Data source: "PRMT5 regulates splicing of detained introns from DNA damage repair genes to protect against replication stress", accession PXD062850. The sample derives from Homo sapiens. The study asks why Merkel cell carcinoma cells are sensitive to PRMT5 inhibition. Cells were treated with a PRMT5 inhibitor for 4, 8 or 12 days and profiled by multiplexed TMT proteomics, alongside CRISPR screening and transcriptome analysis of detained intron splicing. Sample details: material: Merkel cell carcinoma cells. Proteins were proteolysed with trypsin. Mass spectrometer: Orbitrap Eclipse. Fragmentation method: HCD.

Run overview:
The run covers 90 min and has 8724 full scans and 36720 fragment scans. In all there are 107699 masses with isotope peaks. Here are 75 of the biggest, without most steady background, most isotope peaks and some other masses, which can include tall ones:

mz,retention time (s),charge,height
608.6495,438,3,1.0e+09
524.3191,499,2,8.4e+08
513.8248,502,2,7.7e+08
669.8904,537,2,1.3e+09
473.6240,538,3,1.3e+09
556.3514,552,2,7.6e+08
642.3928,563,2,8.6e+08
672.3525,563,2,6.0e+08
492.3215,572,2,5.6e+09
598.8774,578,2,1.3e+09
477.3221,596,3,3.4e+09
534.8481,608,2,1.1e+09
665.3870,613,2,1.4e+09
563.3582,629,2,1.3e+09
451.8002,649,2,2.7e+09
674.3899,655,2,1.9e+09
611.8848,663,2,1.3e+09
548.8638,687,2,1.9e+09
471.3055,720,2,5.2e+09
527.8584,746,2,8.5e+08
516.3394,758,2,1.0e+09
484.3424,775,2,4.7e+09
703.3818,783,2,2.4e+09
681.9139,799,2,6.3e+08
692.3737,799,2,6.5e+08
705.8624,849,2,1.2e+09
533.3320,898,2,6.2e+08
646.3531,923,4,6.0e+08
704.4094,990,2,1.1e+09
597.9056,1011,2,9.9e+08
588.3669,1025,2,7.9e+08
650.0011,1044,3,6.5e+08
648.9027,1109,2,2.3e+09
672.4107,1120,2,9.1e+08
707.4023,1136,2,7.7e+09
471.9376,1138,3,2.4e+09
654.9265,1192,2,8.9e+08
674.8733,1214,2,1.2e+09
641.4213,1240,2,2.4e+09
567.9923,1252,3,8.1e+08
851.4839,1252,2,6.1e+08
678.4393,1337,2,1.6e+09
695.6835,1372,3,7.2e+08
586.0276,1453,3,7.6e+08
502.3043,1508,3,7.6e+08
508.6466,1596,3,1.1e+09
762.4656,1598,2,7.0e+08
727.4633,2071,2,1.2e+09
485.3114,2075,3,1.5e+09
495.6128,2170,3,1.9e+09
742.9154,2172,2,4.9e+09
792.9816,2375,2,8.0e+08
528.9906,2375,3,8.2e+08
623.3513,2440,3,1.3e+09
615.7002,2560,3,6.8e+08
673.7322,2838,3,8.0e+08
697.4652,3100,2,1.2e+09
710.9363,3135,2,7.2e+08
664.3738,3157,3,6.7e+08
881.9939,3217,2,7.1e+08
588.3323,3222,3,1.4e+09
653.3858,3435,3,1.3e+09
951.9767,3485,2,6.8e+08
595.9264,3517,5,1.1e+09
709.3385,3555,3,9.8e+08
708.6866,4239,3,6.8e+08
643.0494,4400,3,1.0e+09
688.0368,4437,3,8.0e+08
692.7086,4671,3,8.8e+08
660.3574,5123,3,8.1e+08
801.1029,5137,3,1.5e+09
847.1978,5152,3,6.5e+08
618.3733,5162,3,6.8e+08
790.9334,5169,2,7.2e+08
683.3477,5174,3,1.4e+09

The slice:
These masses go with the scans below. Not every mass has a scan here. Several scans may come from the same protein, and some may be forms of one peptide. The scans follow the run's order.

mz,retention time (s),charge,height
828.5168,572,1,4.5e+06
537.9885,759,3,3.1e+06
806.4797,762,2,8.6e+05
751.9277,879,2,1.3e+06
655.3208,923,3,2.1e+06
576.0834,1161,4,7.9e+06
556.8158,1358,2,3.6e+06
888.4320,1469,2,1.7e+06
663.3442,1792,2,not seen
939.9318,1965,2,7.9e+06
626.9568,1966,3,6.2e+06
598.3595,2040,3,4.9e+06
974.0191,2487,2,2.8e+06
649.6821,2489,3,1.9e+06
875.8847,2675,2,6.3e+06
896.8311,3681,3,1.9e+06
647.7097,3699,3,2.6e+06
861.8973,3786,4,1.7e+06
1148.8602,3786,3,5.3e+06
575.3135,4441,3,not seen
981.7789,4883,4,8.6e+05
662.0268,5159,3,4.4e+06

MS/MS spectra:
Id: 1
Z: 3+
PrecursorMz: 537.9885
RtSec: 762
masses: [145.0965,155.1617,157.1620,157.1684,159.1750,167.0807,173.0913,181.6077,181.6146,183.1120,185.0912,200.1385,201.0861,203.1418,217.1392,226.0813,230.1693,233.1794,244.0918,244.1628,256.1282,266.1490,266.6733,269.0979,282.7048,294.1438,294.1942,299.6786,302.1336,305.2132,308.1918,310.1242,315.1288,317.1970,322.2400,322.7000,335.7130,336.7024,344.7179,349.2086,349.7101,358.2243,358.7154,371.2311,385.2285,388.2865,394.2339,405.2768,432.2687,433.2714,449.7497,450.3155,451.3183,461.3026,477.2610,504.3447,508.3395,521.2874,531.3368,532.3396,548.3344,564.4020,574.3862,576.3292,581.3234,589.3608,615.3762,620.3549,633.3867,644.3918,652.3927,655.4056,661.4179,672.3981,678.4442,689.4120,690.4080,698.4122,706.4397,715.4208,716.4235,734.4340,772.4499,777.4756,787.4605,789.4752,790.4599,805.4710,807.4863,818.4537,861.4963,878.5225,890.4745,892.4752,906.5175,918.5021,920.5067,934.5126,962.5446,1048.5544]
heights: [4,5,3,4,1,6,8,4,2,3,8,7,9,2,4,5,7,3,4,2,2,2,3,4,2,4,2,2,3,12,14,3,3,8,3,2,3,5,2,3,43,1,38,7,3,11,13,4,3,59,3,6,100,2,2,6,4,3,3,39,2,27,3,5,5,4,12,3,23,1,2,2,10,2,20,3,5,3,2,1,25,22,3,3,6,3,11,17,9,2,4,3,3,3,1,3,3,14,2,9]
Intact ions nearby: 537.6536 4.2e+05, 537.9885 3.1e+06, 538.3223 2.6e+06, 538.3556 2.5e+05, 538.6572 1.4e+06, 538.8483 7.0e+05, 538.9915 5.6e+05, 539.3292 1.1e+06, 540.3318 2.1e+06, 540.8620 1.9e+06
Possible identities:
#1 (+304.21)-QVTTAENLK(+304.21) (prob. 0.99)
From: Origin recognition complex subunit 5 (ORC5, O43913)
Labelled peaks:
  145.0965 int(TA-CO)
  173.0913 int(TA)
  201.0861 int(AE)
  226.0813 int(EN-H2O)
  244.0918 int(EN)
  282.7048 y2++
  302.1336 int(TAE)
  305.2132 intact tag
  315.1288 int(AEN)
  405.2768 a1
  433.2714 b1
  451.3183 y1
  504.3447 a2
  532.3396 b2
  564.4020 y2
  615.3762 b3-H2O
  633.3867 b3
  661.4179 y3-NH3
  678.4442 y3
  706.4397 a4
  716.4235 b4-H2O
  734.4340 b4
  777.4756 a5
  787.4605 b5-H2O
  789.4752 y4-H2O
  790.4599 y4-NH3
  805.4710 b5
  807.4863 y4
  861.4963 y5-NH3
  878.5225 y5
  906.5175 a6
  934.5126 b6
  962.5446 y6-NH3
  1048.5544 b7

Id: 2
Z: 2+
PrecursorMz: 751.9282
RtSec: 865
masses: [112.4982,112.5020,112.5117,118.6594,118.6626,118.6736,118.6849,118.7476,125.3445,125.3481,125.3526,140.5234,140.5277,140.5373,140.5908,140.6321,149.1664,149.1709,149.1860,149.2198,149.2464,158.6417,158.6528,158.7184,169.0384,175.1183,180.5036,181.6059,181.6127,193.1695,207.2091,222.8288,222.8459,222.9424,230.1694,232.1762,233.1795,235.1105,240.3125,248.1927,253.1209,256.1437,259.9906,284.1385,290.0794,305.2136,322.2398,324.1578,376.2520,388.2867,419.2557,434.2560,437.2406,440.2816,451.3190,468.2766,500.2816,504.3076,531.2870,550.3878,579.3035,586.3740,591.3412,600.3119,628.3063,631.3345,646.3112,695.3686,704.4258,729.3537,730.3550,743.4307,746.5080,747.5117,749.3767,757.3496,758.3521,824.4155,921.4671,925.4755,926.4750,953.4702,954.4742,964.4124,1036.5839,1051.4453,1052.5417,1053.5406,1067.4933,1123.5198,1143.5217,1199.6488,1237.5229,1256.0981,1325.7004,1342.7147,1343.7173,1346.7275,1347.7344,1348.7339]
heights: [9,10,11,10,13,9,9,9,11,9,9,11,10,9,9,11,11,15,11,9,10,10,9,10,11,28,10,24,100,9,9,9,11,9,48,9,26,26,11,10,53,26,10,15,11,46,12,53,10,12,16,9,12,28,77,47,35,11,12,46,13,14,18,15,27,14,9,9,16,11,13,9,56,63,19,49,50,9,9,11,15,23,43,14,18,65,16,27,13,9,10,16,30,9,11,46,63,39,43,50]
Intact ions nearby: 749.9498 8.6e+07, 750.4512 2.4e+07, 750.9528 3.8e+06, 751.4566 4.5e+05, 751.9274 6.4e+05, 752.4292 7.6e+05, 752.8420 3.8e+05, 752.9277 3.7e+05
Possible identities:
#1 (+304.21)-YC(+57.02)EPVVK(+304.21) (prob. 0.90)
From: Origin recognition complex subunit 5 (ORC5, O43913)
Labelled peaks:
  305.2136 intact tag
  440.2816 a1
  451.3190 y1
  468.2766 b1
  550.3878 y2
  600.3119 a2
  628.3063 b2
  729.3537 a3
  746.5080 y4
  757.3496 b3
  925.4755 a5
  953.4702 b5
  1052.5417 b6

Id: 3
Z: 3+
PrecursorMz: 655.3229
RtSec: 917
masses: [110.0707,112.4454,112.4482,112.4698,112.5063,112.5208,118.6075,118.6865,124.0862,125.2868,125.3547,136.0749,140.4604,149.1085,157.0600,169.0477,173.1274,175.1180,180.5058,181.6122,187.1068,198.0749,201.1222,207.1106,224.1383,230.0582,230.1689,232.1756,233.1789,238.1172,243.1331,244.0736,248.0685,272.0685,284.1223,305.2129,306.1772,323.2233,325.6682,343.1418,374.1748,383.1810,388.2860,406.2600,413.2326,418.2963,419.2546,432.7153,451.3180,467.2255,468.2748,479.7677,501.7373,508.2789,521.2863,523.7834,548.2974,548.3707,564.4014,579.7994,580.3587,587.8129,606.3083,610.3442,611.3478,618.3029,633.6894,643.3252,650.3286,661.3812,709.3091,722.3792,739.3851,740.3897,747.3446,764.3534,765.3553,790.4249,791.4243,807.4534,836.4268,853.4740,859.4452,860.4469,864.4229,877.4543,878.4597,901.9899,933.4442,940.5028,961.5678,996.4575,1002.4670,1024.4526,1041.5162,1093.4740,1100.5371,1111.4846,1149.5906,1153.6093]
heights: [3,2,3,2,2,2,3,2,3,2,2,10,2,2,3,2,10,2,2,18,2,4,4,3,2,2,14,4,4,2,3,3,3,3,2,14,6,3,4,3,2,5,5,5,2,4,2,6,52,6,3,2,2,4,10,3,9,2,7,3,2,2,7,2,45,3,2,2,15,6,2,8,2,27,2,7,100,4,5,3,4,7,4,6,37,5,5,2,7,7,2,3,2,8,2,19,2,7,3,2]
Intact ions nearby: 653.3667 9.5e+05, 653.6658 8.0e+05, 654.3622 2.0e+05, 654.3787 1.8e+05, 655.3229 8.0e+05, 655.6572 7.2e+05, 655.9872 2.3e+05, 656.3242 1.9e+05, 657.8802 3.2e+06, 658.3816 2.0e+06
Possible identities:
#1 (+304.21)-TDEDVC(+57.02)SLEC(+57.02)K(+304.21) (prob. 0.99)
From: Probable ATP-dependent RNA helicase DDX59 (DDX59, Q5T1V6)
Labelled peaks:
  173.1274 int(SL-CO)
  201.1222 int(SL)
  230.0582 int(C(+57.02)S-H2O)
  243.1331 int(LE)
  248.0685 int(C(+57.02)S)
  305.2129 intact tag
  306.1772 y2++
  406.2600 b1
  451.3180 y1
  521.2863 b2
  611.3478 y2
  650.3286 b3
  722.3792 y3-H2O
  740.3897 y3
  747.3446 b4-H2O
  765.3553 b4
  836.4268 a5
  853.4740 y4
  864.4229 b5
  940.5028 y5
  996.4575 a6
  1024.4526 b6
  1093.4740 b7-H2O
  1100.5371 y6
  1111.4846 b7

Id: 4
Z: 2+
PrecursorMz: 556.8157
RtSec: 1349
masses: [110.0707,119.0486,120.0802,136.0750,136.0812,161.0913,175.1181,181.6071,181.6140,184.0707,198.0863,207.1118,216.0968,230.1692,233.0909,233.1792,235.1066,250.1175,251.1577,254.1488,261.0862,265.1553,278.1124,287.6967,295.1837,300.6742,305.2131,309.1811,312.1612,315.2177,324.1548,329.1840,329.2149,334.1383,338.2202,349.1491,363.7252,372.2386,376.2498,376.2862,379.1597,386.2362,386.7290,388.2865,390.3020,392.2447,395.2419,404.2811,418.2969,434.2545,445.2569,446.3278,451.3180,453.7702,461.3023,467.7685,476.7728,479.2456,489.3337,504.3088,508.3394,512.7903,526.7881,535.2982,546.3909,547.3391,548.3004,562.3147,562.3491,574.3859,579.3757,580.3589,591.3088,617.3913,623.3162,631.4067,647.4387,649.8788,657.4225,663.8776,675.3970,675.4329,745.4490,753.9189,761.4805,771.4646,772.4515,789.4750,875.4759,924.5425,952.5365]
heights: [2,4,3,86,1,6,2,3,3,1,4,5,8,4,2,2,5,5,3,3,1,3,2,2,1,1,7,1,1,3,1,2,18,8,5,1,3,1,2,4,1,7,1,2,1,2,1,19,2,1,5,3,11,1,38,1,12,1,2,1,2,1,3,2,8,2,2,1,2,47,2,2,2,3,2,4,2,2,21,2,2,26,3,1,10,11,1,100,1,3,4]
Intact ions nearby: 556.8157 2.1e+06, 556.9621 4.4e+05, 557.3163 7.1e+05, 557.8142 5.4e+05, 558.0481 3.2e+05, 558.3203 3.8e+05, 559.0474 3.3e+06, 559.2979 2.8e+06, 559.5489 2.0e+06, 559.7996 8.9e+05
Possible identities:
#1 (+304.21)-VGLTNYAA (prob. 0.99)
From: Large ribosomal subunit protein uL18 (RPL5, P46777)
Labelled peaks:
  136.0750 Imm-Y
  161.0913 y2
  198.0863 int(TN-H2O)
  207.1118 int(YA-CO)
  216.0968 int(TN)
  235.1066 int(YA)
  250.1175 int(NY-CO)
  278.1124 int(NY)
  305.2131 intact tag
  324.1548 y3
  349.1491 int(NYA)
  376.2862 a1
  379.1597 int(TNY)
  404.2811 b1
  461.3023 b2
  546.3909 a3
  548.3004 precursor-NH3++
  574.3859 b3
  647.4387 a4
  657.4225 b4-H2O
  675.4329 b4
  761.4805 a5
  771.4646 b5-H2O
  772.4515 b5-NH3
  789.4750 b5
  924.5425 a6
  952.5365 b6

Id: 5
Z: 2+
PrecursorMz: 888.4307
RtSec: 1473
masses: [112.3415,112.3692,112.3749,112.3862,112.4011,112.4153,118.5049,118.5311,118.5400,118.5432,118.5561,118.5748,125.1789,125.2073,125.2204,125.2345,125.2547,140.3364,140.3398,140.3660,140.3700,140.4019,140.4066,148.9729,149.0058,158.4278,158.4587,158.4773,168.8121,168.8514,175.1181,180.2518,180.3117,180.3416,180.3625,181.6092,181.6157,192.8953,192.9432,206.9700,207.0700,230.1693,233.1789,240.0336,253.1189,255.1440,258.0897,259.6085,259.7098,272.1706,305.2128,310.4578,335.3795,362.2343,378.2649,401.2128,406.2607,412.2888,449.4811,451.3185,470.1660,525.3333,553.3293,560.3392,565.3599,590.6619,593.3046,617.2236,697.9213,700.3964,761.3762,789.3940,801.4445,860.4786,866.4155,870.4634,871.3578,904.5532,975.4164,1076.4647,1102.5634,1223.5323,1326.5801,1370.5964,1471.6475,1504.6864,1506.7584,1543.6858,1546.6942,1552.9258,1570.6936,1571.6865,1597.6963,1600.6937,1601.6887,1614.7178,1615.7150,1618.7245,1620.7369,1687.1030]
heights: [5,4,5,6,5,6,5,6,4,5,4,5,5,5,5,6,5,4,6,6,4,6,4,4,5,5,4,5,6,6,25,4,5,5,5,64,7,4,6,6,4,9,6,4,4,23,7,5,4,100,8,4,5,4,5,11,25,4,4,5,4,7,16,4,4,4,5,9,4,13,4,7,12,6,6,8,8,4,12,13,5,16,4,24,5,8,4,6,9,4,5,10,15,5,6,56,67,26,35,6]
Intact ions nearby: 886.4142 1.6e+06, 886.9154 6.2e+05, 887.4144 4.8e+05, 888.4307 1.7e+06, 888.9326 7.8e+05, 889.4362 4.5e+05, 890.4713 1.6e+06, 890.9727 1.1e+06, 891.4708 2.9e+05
Possible identities:
#1 (+304.21)-TFFTSPC(+57.02)TEEPR (prob. 0.99)
From: Palmitoyltransferase ZDHHC6 (ZDHHC6, Q9H6R6)
Labelled peaks:
  175.1181 y1
  255.1440 y2-NH3
  272.1706 y2
  305.2128 intact tag
  378.2649 a1
  401.2128 y3
  406.2607 b1
  525.3333 a2
  553.3293 b2
  617.2236 int(PC(+57.02)TEE)
  700.3964 b3
  801.4445 b4
  870.4634 b5-H2O
  871.3578 y7-NH3
  975.4164 y8
  1076.4647 y9
  1223.5323 y10
  1370.5964 y11
  1504.6864 b10

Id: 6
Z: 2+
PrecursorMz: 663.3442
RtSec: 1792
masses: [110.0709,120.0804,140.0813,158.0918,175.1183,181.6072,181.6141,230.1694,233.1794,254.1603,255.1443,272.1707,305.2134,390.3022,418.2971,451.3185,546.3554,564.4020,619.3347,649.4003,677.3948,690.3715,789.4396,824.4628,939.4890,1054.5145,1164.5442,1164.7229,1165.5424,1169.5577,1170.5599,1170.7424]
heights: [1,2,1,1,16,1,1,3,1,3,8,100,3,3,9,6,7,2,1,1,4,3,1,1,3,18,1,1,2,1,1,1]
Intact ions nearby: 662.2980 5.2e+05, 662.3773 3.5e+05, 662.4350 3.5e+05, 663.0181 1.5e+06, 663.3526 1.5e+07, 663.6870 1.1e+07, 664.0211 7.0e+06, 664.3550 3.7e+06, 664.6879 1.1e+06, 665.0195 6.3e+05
Possible identities:
#1 (+304.21)-LQMFDDPR (prob. 0.99)
From: Kinesin-like protein KIF11 (KIF11, P52732)
Labelled peaks:
  120.0804 Imm-F
  158.0918 y1-NH3
  175.1183 y1
  254.1603 y2-H2O
  255.1443 y2-NH3
  272.1707 y2
  305.2134 intact tag
  390.3022 a1
  418.2971 b1
  546.3554 b2
  649.4003 a3
  677.3948 b3
  824.4628 b4
  939.4890 b5
  1054.5145 b6

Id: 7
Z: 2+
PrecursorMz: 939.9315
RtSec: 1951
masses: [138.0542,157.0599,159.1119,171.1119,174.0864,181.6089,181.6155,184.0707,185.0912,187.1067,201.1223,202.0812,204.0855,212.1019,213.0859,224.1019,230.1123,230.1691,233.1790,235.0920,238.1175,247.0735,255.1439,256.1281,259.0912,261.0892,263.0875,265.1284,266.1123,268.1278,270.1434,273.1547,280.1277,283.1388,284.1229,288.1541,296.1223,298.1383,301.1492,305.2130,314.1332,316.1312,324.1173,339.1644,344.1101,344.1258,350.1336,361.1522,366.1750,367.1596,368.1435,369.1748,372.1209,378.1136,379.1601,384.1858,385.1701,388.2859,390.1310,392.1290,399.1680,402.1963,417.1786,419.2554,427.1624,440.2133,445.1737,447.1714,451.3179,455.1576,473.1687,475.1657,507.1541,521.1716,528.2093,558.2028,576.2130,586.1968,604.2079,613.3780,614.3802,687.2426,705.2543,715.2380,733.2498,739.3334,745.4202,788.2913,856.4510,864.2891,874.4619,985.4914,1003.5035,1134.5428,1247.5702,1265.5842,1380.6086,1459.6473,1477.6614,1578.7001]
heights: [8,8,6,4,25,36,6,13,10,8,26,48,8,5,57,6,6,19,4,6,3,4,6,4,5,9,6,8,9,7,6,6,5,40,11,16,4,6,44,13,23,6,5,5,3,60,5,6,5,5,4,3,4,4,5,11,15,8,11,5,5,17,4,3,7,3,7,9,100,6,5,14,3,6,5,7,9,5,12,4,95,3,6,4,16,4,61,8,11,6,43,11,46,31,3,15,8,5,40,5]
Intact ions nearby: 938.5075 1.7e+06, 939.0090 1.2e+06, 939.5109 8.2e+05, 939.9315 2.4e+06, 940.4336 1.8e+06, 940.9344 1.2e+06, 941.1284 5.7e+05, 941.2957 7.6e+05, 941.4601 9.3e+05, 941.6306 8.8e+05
Possible identities:
#1 NSVTPDMMEEMYK(+304.21) (prob. 0.99)
From: Large ribosomal subunit protein uL18 (RPL5, P46777)
Labelled peaks:
  159.1119 int(SV-CO)
  174.0864 a2
  184.0707 b2-H2O
  185.0912 int(PD-CO)
  187.1067 int(SV)
  201.1223 int(VT)
  202.0812 b2
  213.0859 int(PD)
  235.0920 int(MM-CO)
  247.0735 int(DM)
  259.0912 int(EE)
  261.0892 int(ME)
  263.0875 int(MM)
  270.1434 int(SVT-H2O)
  273.1547 a3
  283.1388 b3-H2O
  284.1229 b3-NH3
  288.1541 int(SVT)
  296.1223 int(TPD-H2O)
  301.1492 b3
  305.2130 intact tag
  314.1332 int(TPD)
  344.1258 int(PDM)
  372.1209 int(MEE-H2O)
  378.1136 int(DMM)
  384.1858 b4-H2O
  385.1701 b4-NH3
  390.1310 int(MEE)
  392.1290 int(MME)
  402.1963 b4
  445.1737 int(TPDM)
  451.3179 y1
  475.1657 int(PDMM)
  507.1541 int(DMME)
  521.1716 int(MMEE)
  604.2079 int(PDMME)
  614.3802 y2
  733.2498 int(PDMMEE)
  739.3334 y9++
  745.4202 y3
  856.4510 y4-H2O
  874.4619 y4
  985.4914 y5-H2O
  1003.5035 y5
  1134.5428 y6
  1247.5702 y7-H2O
  1265.5842 y7
  1380.6086 y8
  1459.6473 y9-H2O
  1477.6614 y9
  1578.7001 y10

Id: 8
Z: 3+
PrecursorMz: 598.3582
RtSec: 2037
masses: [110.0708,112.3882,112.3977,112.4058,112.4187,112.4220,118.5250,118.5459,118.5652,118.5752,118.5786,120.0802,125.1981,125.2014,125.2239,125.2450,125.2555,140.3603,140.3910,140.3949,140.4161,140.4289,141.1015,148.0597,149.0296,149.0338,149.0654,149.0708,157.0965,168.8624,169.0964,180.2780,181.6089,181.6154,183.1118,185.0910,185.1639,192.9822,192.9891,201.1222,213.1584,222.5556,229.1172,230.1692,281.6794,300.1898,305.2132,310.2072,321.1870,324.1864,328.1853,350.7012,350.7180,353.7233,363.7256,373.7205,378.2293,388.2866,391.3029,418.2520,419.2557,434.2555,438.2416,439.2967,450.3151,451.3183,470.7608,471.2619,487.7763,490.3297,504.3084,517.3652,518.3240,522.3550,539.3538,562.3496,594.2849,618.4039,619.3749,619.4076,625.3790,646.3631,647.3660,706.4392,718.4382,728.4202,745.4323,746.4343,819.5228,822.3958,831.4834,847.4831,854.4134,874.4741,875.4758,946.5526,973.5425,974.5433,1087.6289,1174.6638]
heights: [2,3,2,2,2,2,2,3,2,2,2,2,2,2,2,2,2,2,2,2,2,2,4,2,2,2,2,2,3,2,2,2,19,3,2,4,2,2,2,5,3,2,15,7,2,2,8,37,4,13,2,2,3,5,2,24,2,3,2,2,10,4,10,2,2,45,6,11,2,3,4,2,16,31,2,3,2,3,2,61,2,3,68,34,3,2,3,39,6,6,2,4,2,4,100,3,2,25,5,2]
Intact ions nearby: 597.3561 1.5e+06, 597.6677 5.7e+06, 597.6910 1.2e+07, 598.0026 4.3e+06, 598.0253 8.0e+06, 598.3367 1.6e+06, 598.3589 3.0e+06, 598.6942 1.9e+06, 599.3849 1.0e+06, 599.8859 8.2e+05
Possible identities:
#1 (+304.21)-NVEVEVLSPAK(+304.21) (prob. 0.99)
From: Zinc finger protein 518B (ZNF518B, Q9C0D4)
Labelled peaks:
  141.1015 int(PA-CO)
  157.0965 int(SP-CO)
  169.0964 int(PA)
  183.1118 int(LS-H2O)
  185.0910 int(SP)
  185.1639 int(VL-CO)
  201.1222 int(LS)
  213.1584 int(VL)
  229.1172 int(VE)
  300.1898 int(VLS)
  305.2132 intact tag
  310.2072 y3++
  328.1853 int(VEV)
  353.7233 y4++
  419.2557 b1
  451.3183 y1
  490.3297 a2
  518.3240 b2
  522.3550 y2
  619.3749 a3
  619.4076 y3
  647.3660 b3
  706.4392 y4
  718.4382 a4
  728.4202 b4-H2O
  746.4343 b4
  819.5228 y5
  847.4831 a5
  875.4758 b5
  946.5526 a6
  974.5433 b6
  1087.6289 b7
  1174.6638 b8

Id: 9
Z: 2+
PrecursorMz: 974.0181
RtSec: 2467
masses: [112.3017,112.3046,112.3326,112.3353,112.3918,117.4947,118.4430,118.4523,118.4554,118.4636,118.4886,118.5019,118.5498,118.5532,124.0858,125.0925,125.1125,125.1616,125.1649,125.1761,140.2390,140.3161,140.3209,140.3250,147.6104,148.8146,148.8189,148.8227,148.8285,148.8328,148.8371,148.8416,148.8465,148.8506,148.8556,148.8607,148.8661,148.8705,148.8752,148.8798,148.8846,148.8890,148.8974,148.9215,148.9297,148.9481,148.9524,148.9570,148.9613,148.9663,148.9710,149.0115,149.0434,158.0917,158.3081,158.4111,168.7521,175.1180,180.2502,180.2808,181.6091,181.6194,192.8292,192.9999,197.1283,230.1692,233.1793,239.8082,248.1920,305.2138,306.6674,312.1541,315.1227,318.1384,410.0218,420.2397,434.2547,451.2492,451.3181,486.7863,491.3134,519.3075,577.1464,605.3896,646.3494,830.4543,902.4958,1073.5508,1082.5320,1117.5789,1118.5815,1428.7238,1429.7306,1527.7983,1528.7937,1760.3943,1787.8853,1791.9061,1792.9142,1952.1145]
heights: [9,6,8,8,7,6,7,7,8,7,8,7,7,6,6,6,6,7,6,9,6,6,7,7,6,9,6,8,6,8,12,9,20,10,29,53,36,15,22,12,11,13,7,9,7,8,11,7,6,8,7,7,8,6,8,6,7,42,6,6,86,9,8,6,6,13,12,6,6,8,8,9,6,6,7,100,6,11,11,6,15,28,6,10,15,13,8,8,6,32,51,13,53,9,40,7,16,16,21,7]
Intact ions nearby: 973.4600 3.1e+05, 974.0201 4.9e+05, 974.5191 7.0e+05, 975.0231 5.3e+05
Possible identities:
#1 (+304.21)-DVPVDAVATEAATIDR (prob. 0.90)
From: Probable ATP-dependent RNA helicase DDX59 (DDX59, Q5T1V6)
Labelled peaks:
  158.0917 y1-NH3
  175.1180 y1
  305.2138 intact tag
  312.1541 int(PVD)
  420.2397 b1
  491.3134 a2
  519.3075 b2
  646.3494 y6
  830.4543 b5
  1117.5789 y11
  1428.7238 y14
  1527.7983 y15

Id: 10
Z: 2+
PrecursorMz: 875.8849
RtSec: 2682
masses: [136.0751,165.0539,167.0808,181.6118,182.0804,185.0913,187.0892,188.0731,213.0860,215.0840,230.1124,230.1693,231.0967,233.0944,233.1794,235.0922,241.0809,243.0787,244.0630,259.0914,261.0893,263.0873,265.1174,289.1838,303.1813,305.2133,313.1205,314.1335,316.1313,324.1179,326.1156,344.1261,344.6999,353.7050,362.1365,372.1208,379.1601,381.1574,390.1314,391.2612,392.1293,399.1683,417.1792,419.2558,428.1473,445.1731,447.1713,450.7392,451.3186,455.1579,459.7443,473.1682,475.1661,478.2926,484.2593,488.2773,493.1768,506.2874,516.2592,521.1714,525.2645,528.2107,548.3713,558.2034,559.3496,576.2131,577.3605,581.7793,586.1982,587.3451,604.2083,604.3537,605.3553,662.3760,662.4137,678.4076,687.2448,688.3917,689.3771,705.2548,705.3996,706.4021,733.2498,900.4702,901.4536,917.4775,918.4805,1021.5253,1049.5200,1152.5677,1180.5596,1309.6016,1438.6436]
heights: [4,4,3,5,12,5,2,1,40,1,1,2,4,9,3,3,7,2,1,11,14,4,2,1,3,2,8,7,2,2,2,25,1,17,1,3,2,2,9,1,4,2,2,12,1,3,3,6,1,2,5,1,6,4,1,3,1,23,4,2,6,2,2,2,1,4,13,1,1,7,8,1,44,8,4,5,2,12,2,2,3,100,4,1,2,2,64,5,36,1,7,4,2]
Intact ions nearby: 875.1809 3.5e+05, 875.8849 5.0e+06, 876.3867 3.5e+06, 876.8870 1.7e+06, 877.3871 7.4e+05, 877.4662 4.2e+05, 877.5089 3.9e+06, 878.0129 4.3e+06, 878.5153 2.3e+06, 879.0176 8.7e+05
Possible identities:
#1 (+304.21)-NSVTPDMMEEMY (prob. 0.99)
From: Large ribosomal subunit protein uL18 (RPL5, P46777)
Labelled peaks:
  136.0751 Imm-Y
  182.0804 y1
  185.0913 int(PD-CO)
  213.0860 int(PD)
  231.0967 int(EE-CO)
  233.0944 int(ME-CO)
  235.0922 int(MM-CO)
  241.0809 int(EE-H2O)
  243.0787 int(ME-H2O)
  259.0914 int(EE)
  261.0893 int(ME)
  263.0873 int(MM)
  305.2133 intact tag
  313.1205 y2
  314.1335 int(TPD)
  344.1261 int(PDM)
  372.1208 int(MEE-H2O)
  390.1314 int(MEE)
  391.2612 a1
  392.1293 int(MME)
  419.2558 b1
  445.1731 int(TPDM)
  475.1661 int(PDMM)
  478.2926 a2
  488.2773 b2-H2O
  506.2874 b2
  521.1714 int(MMEE)
  577.3605 a3
  587.3451 b3-H2O
  604.2083 int(PDMME)
  605.3553 b3
  678.4076 a4
  688.3917 b4-H2O
  689.3771 b4-NH3
  706.4021 b4
  733.2498 int(PDMMEE)
  900.4702 b6-H2O
  901.4536 b6-NH3
  918.4805 b6
  1021.5253 a7
  1049.5200 b7
  1152.5677 a8
  1180.5596 b8
  1309.6016 b9
  1438.6436 b10

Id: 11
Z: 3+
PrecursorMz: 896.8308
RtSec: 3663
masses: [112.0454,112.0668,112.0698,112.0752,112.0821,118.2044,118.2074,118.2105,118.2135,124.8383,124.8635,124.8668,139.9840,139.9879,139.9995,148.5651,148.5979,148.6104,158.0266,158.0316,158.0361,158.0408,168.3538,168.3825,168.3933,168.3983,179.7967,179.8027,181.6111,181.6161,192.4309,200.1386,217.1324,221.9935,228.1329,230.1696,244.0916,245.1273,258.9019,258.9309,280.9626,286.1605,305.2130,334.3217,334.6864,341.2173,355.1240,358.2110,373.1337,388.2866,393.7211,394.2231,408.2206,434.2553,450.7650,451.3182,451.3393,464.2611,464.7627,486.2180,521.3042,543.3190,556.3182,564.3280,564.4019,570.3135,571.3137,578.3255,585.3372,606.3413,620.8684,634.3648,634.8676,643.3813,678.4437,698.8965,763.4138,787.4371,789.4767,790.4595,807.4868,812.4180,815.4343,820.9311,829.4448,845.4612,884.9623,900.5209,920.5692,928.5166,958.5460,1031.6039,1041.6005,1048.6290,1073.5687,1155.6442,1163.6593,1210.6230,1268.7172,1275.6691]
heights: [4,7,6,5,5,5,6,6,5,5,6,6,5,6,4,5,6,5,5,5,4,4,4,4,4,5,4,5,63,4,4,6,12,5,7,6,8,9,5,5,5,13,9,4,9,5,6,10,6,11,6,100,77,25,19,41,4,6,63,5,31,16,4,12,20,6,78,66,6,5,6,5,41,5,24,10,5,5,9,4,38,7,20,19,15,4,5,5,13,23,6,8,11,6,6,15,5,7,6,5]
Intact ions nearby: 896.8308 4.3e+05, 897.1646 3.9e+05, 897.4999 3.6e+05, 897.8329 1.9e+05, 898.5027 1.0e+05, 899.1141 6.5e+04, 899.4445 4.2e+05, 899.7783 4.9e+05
Possible identities:
#1 (+304.21)-EHPFILNLQEDQIENLK(+304.21) (prob. 0.99)
From: Probable ATP-dependent RNA helicase DDX59 (DDX59, Q5T1V6)
Labelled peaks:
  200.1386 int(LN-CO)
  217.1324 int(PF-CO)
  228.1329 int(LN)
  244.0916 int(DQ)
  245.1273 int(PF)
  286.1605 b2++
  305.2130 intact tag
  334.6864 b3++
  341.2173 int(ILN)
  355.1240 int(QED-H2O)
  358.2110 int(PFI)
  373.1337 int(QED)
  408.2206 b4++
  434.2553 b1
  451.3182 y1
  464.7627 b5++
  486.2180 int(LQED)
  521.3042 b6++
  543.3190 a2
  564.4019 y2
  571.3137 b2
  578.3255 b7++
  585.3372 int(PFILN)
  634.8676 b8++
  678.4437 y3
  698.8965 b9++
  763.4138 b10++
  787.4371 a4
  789.4767 y4-H2O
  790.4595 y4-NH3
  807.4868 y4
  812.4180 b11-NH3++
  815.4343 b4
  820.9311 b11++
  884.9623 b12++
  900.5209 a5
  920.5692 y5
  928.5166 b5
  1031.6039 y6-NH3
  1041.6005 b6
  1048.6290 y6
  1155.6442 b7
  1163.6593 y7
  1268.7172 b8
  1275.6691 y8-NH3

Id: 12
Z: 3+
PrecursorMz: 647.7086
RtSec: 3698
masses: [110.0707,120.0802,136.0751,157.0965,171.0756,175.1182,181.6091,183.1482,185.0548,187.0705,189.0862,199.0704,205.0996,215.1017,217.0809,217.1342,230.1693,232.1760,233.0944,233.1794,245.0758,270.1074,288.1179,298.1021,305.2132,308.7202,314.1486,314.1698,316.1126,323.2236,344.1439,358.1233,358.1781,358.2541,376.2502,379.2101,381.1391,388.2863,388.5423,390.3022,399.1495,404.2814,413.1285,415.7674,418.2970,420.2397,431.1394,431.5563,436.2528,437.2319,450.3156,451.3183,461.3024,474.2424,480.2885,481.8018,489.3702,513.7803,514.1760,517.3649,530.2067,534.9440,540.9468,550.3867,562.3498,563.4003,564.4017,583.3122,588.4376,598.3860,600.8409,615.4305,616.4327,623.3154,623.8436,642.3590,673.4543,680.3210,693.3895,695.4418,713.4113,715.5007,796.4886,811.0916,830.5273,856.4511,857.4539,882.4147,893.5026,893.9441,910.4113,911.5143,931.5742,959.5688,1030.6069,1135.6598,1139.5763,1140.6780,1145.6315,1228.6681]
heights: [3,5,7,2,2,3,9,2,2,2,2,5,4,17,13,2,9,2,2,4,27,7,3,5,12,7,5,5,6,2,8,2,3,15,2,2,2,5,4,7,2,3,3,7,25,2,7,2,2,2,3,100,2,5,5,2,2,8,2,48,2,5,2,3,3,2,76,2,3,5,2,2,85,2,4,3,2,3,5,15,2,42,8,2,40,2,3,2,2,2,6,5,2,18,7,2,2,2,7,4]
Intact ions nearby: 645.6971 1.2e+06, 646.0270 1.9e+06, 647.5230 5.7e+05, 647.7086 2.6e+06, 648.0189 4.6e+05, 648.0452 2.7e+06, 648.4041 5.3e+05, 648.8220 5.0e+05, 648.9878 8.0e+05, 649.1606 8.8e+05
Possible identities:
#1 (+304.21)-IVVVDEADTMLK(+304.21) (prob. 0.99)
From: Probable ATP-dependent RNA helicase DDX59 (DDX59, Q5T1V6)
Labelled peaks:
  187.0705 int(AD)
  189.0862 int(DT-CO)
  199.0704 int(DT-H2O)
  205.0996 int(TM-CO)
  215.1017 int(VD)
  217.0809 int(DT)
  233.0944 int(TM)
  245.0758 int(DE)
  270.1074 int(ADT-H2O)
  288.1179 int(ADT)
  298.1021 int(DEA-H2O)
  305.2132 intact tag
  314.1698 int(VVD)
  316.1126 int(DEA)
  344.1439 int(VDE)
  390.3022 a1
  418.2970 b1
  431.1394 int(DEAD)
  451.3183 y1
  489.3702 a2
  517.3649 b2
  564.4017 y2
  588.4376 a3
  616.4327 b3
  695.4418 y3
  715.5007 b4
  796.4886 y4
  830.5273 b5
  893.5026 y5-H2O
  911.5143 y5
  931.5742 a6
  959.5688 b6
  1030.6069 b7
  1145.6315 b8
  1228.6681 b9-H2O

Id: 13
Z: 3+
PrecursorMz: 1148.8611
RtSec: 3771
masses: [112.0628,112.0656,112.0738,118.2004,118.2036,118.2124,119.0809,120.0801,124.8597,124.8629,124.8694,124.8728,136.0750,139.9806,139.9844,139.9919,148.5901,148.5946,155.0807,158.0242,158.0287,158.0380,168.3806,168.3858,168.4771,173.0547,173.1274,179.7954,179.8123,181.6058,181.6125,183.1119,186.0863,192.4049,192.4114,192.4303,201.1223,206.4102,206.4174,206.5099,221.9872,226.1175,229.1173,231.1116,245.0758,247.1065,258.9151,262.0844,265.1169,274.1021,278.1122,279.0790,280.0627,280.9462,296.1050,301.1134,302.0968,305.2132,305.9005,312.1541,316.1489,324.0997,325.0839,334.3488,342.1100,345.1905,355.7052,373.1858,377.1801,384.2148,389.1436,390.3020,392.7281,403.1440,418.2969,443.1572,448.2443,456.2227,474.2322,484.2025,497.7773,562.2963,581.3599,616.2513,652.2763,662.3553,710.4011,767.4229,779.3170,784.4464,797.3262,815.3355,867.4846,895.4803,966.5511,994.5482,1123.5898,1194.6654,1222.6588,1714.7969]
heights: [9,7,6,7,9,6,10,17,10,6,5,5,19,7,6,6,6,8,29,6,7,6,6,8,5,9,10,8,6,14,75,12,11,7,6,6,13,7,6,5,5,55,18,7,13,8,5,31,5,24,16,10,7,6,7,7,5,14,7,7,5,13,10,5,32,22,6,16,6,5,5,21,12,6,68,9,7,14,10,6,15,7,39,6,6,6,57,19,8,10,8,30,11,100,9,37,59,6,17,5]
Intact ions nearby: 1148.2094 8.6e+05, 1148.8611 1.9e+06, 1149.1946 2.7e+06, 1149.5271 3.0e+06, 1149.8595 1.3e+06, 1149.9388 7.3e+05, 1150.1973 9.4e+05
Possible identities:
#1 (+304.21)-IYEGQVEVTGDEYNVESIDGQPGAFTC(+57.02)Y (prob. 0.90)
From: Large ribosomal subunit protein uL18 (RPL5, P46777)
Labelled peaks:
  120.0801 Imm-F
  136.0750 Imm-Y
  226.1175 int(PGA)
  274.1021 int(TGD)
  301.1134 int(DGQ)
  302.0968 int(GDE)
  305.2132 intact tag
  316.1489 int(VES)
  324.0997 y2-H2O
  342.1100 y2
  373.1858 int(PGAF)
  377.1801 int(YNV)
  390.3020 a1
  403.1440 int(TGDE)
  418.2969 b1
  443.1572 y3
  474.2322 int(PGAFT)
  581.3599 b2
  710.4011 b3
  767.4229 b4
  797.3262 y7-H2O
  815.3355 y7
  867.4846 a5
  895.4803 b5
  966.5511 a6
  994.5482 b6
  1123.5898 b7
  1194.6654 a8
  1222.6588 b8

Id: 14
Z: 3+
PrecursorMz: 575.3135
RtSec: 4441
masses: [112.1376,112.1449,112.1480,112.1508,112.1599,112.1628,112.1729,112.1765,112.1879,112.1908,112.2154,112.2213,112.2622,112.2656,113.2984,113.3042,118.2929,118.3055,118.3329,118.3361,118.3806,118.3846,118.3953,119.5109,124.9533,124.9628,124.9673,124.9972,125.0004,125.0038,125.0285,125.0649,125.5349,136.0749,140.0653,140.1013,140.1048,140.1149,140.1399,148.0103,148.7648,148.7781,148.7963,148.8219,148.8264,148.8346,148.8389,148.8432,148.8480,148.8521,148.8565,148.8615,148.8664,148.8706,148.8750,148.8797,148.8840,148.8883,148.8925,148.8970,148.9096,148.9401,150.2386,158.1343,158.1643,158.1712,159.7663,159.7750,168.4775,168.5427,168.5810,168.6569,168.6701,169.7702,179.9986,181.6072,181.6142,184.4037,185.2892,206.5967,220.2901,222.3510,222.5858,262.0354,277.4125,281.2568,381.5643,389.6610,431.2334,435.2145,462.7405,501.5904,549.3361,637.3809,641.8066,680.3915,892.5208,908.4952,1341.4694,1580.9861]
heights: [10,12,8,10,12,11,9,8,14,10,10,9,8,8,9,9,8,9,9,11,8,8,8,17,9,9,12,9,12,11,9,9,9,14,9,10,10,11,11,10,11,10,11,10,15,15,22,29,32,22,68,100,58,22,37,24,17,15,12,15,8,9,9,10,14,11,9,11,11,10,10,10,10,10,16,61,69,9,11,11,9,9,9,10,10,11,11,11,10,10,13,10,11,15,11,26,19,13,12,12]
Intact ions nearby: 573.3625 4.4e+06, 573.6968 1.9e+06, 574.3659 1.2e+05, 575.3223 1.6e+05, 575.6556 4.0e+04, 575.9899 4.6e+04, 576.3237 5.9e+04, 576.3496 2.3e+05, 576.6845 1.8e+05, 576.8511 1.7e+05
Possible identities: not identified

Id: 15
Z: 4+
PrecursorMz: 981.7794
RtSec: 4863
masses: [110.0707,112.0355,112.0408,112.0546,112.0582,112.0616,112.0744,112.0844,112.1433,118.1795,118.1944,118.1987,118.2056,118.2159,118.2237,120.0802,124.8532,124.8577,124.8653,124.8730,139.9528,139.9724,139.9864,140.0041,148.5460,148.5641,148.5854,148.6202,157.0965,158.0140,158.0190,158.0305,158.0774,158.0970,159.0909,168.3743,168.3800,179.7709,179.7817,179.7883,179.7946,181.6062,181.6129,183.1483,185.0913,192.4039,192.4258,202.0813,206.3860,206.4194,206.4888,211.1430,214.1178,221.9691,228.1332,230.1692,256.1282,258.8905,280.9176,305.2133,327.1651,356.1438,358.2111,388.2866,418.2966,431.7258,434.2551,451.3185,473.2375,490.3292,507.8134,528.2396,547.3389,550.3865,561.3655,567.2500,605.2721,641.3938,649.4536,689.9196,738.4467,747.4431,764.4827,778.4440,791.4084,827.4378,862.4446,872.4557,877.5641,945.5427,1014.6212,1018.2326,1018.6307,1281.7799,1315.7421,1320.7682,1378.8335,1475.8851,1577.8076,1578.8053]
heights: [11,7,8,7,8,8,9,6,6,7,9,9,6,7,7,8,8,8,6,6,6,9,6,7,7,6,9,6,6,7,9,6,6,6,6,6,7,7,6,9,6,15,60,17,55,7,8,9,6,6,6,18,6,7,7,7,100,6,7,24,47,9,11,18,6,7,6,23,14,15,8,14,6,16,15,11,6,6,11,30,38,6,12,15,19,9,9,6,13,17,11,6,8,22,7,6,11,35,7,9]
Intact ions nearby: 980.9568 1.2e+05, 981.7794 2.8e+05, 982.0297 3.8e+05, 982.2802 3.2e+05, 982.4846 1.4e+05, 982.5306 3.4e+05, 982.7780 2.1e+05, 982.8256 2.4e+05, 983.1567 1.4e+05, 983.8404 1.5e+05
Possible identities:
#1 (+42.01)-AAAANSGSSLPLFDC(+57.02)PTWAGK(+304.21)PPPGLHLDVVK(+304.21) (prob. 0.90)
From: Nuclear inhibitor of protein phosphatase 1 (PPP1R8, Q12972)
Labelled peaks:
  110.0707 Imm-H
  120.0802 Imm-F
  157.0965 a2
  159.0909 Imm-W
  183.1483 int(LP-CO)
  185.0913 b2
  202.0813 int(NS)
  211.1430 int(LP)
  214.1178 int(AAA)
  228.1332 a3
  256.1282 b3
  305.2133 intact tag
  327.1651 b4
  358.2111 int(PLF)
  451.3185 y1
  473.2375 int(PLFD)
  490.3292 int(GK(+304.21))
  507.8134 y6++
  528.2396 b6
  550.3865 y2
  561.3655 int(AGK(+304.21))
  567.2500 b7-H2O
  641.3938 y9++
  649.4536 y3
  689.9196 y10++
  738.4467 y11++
  747.4431 int(WAGK(+304.21))
  764.4827 y4
  877.5641 y5
  945.5427 int(PTWAGK(+304.21))
  1014.6212 y6
  1018.2326 y22+++
  1018.6307 y14++
  1281.7799 y9
  1378.8335 y10
  1475.8851 y11

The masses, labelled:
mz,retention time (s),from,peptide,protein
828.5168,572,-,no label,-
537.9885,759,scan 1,(+304.21)-QVTTAENLK(+304.21),ORC5
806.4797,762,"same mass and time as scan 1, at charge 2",(+304.21)-QVTTAENLK(+304.21),ORC5
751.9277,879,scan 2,(+304.21)-YC(+57.02)EPVVK(+304.21),ORC5
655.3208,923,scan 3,(+304.21)-TDEDVC(+57.02)SLEC(+57.02)K(+304.21),DDX59
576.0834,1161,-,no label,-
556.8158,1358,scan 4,(+304.21)-VGLTNYAA,RPL5
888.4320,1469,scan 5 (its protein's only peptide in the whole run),(+304.21)-TFFTSPC(+57.02)TEEPR,ZDHHC6 (rests on one peptide)
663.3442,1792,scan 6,(+304.21)-LQMFDDPR,KIF11
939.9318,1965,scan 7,NSVTPDMMEEMYK(+304.21),RPL5
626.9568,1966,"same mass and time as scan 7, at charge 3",NSVTPDMMEEMYK(+304.21),RPL5
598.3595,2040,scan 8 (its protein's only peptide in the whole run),(+304.21)-NVEVEVLSPAK(+304.21),ZNF518B (rests on one peptide)
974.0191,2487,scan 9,(+304.21)-DVPVDAVATEAATIDR,DDX59
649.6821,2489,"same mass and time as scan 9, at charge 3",(+304.21)-DVPVDAVATEAATIDR,DDX59
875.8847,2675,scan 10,(+304.21)-NSVTPDMMEEMY,RPL5
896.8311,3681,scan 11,(+304.21)-EHPFILNLQEDQIENLK(+304.21),DDX59
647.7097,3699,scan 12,(+304.21)-IVVVDEADTMLK(+304.21),DDX59
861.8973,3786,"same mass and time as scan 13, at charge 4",(+304.21)-IYEGQVEVTGDEYNVESIDGQPGAFTC(+57.02)Y,RPL5
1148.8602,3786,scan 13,(+304.21)-IYEGQVEVTGDEYNVESIDGQPGAFTC(+57.02)Y,RPL5
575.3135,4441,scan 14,no label,-
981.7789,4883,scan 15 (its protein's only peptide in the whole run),(+42.01)-AAAANSGSSLPLFDC(+57.02)PTWAGK(+304.21)PPPGLHLDVVK(+304.21),PPP1R8 (rests on one peptide)
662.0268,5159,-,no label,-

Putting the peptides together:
- Scans 1 and 2: 2 peptides of Origin recognition complex subunit 5 (ORC5, O43913). These scans cover residues 108-116 and 236-242 of its 435 residues.
- Scans 3, 9, 11 and 12: 4 peptides of Probable ATP-dependent RNA helicase DDX59 (DDX59, Q5T1V6). These scans cover residues 39-54, 122-132, 170-186 and 349-360 of its 619 residues.
- Scans 4, 7, 10 and 13: 4 peptides of Large ribosomal subunit protein uL18 (RPL5, P46777). These scans cover residues 90-97, 118-145 and 229-241 of its 297 residues.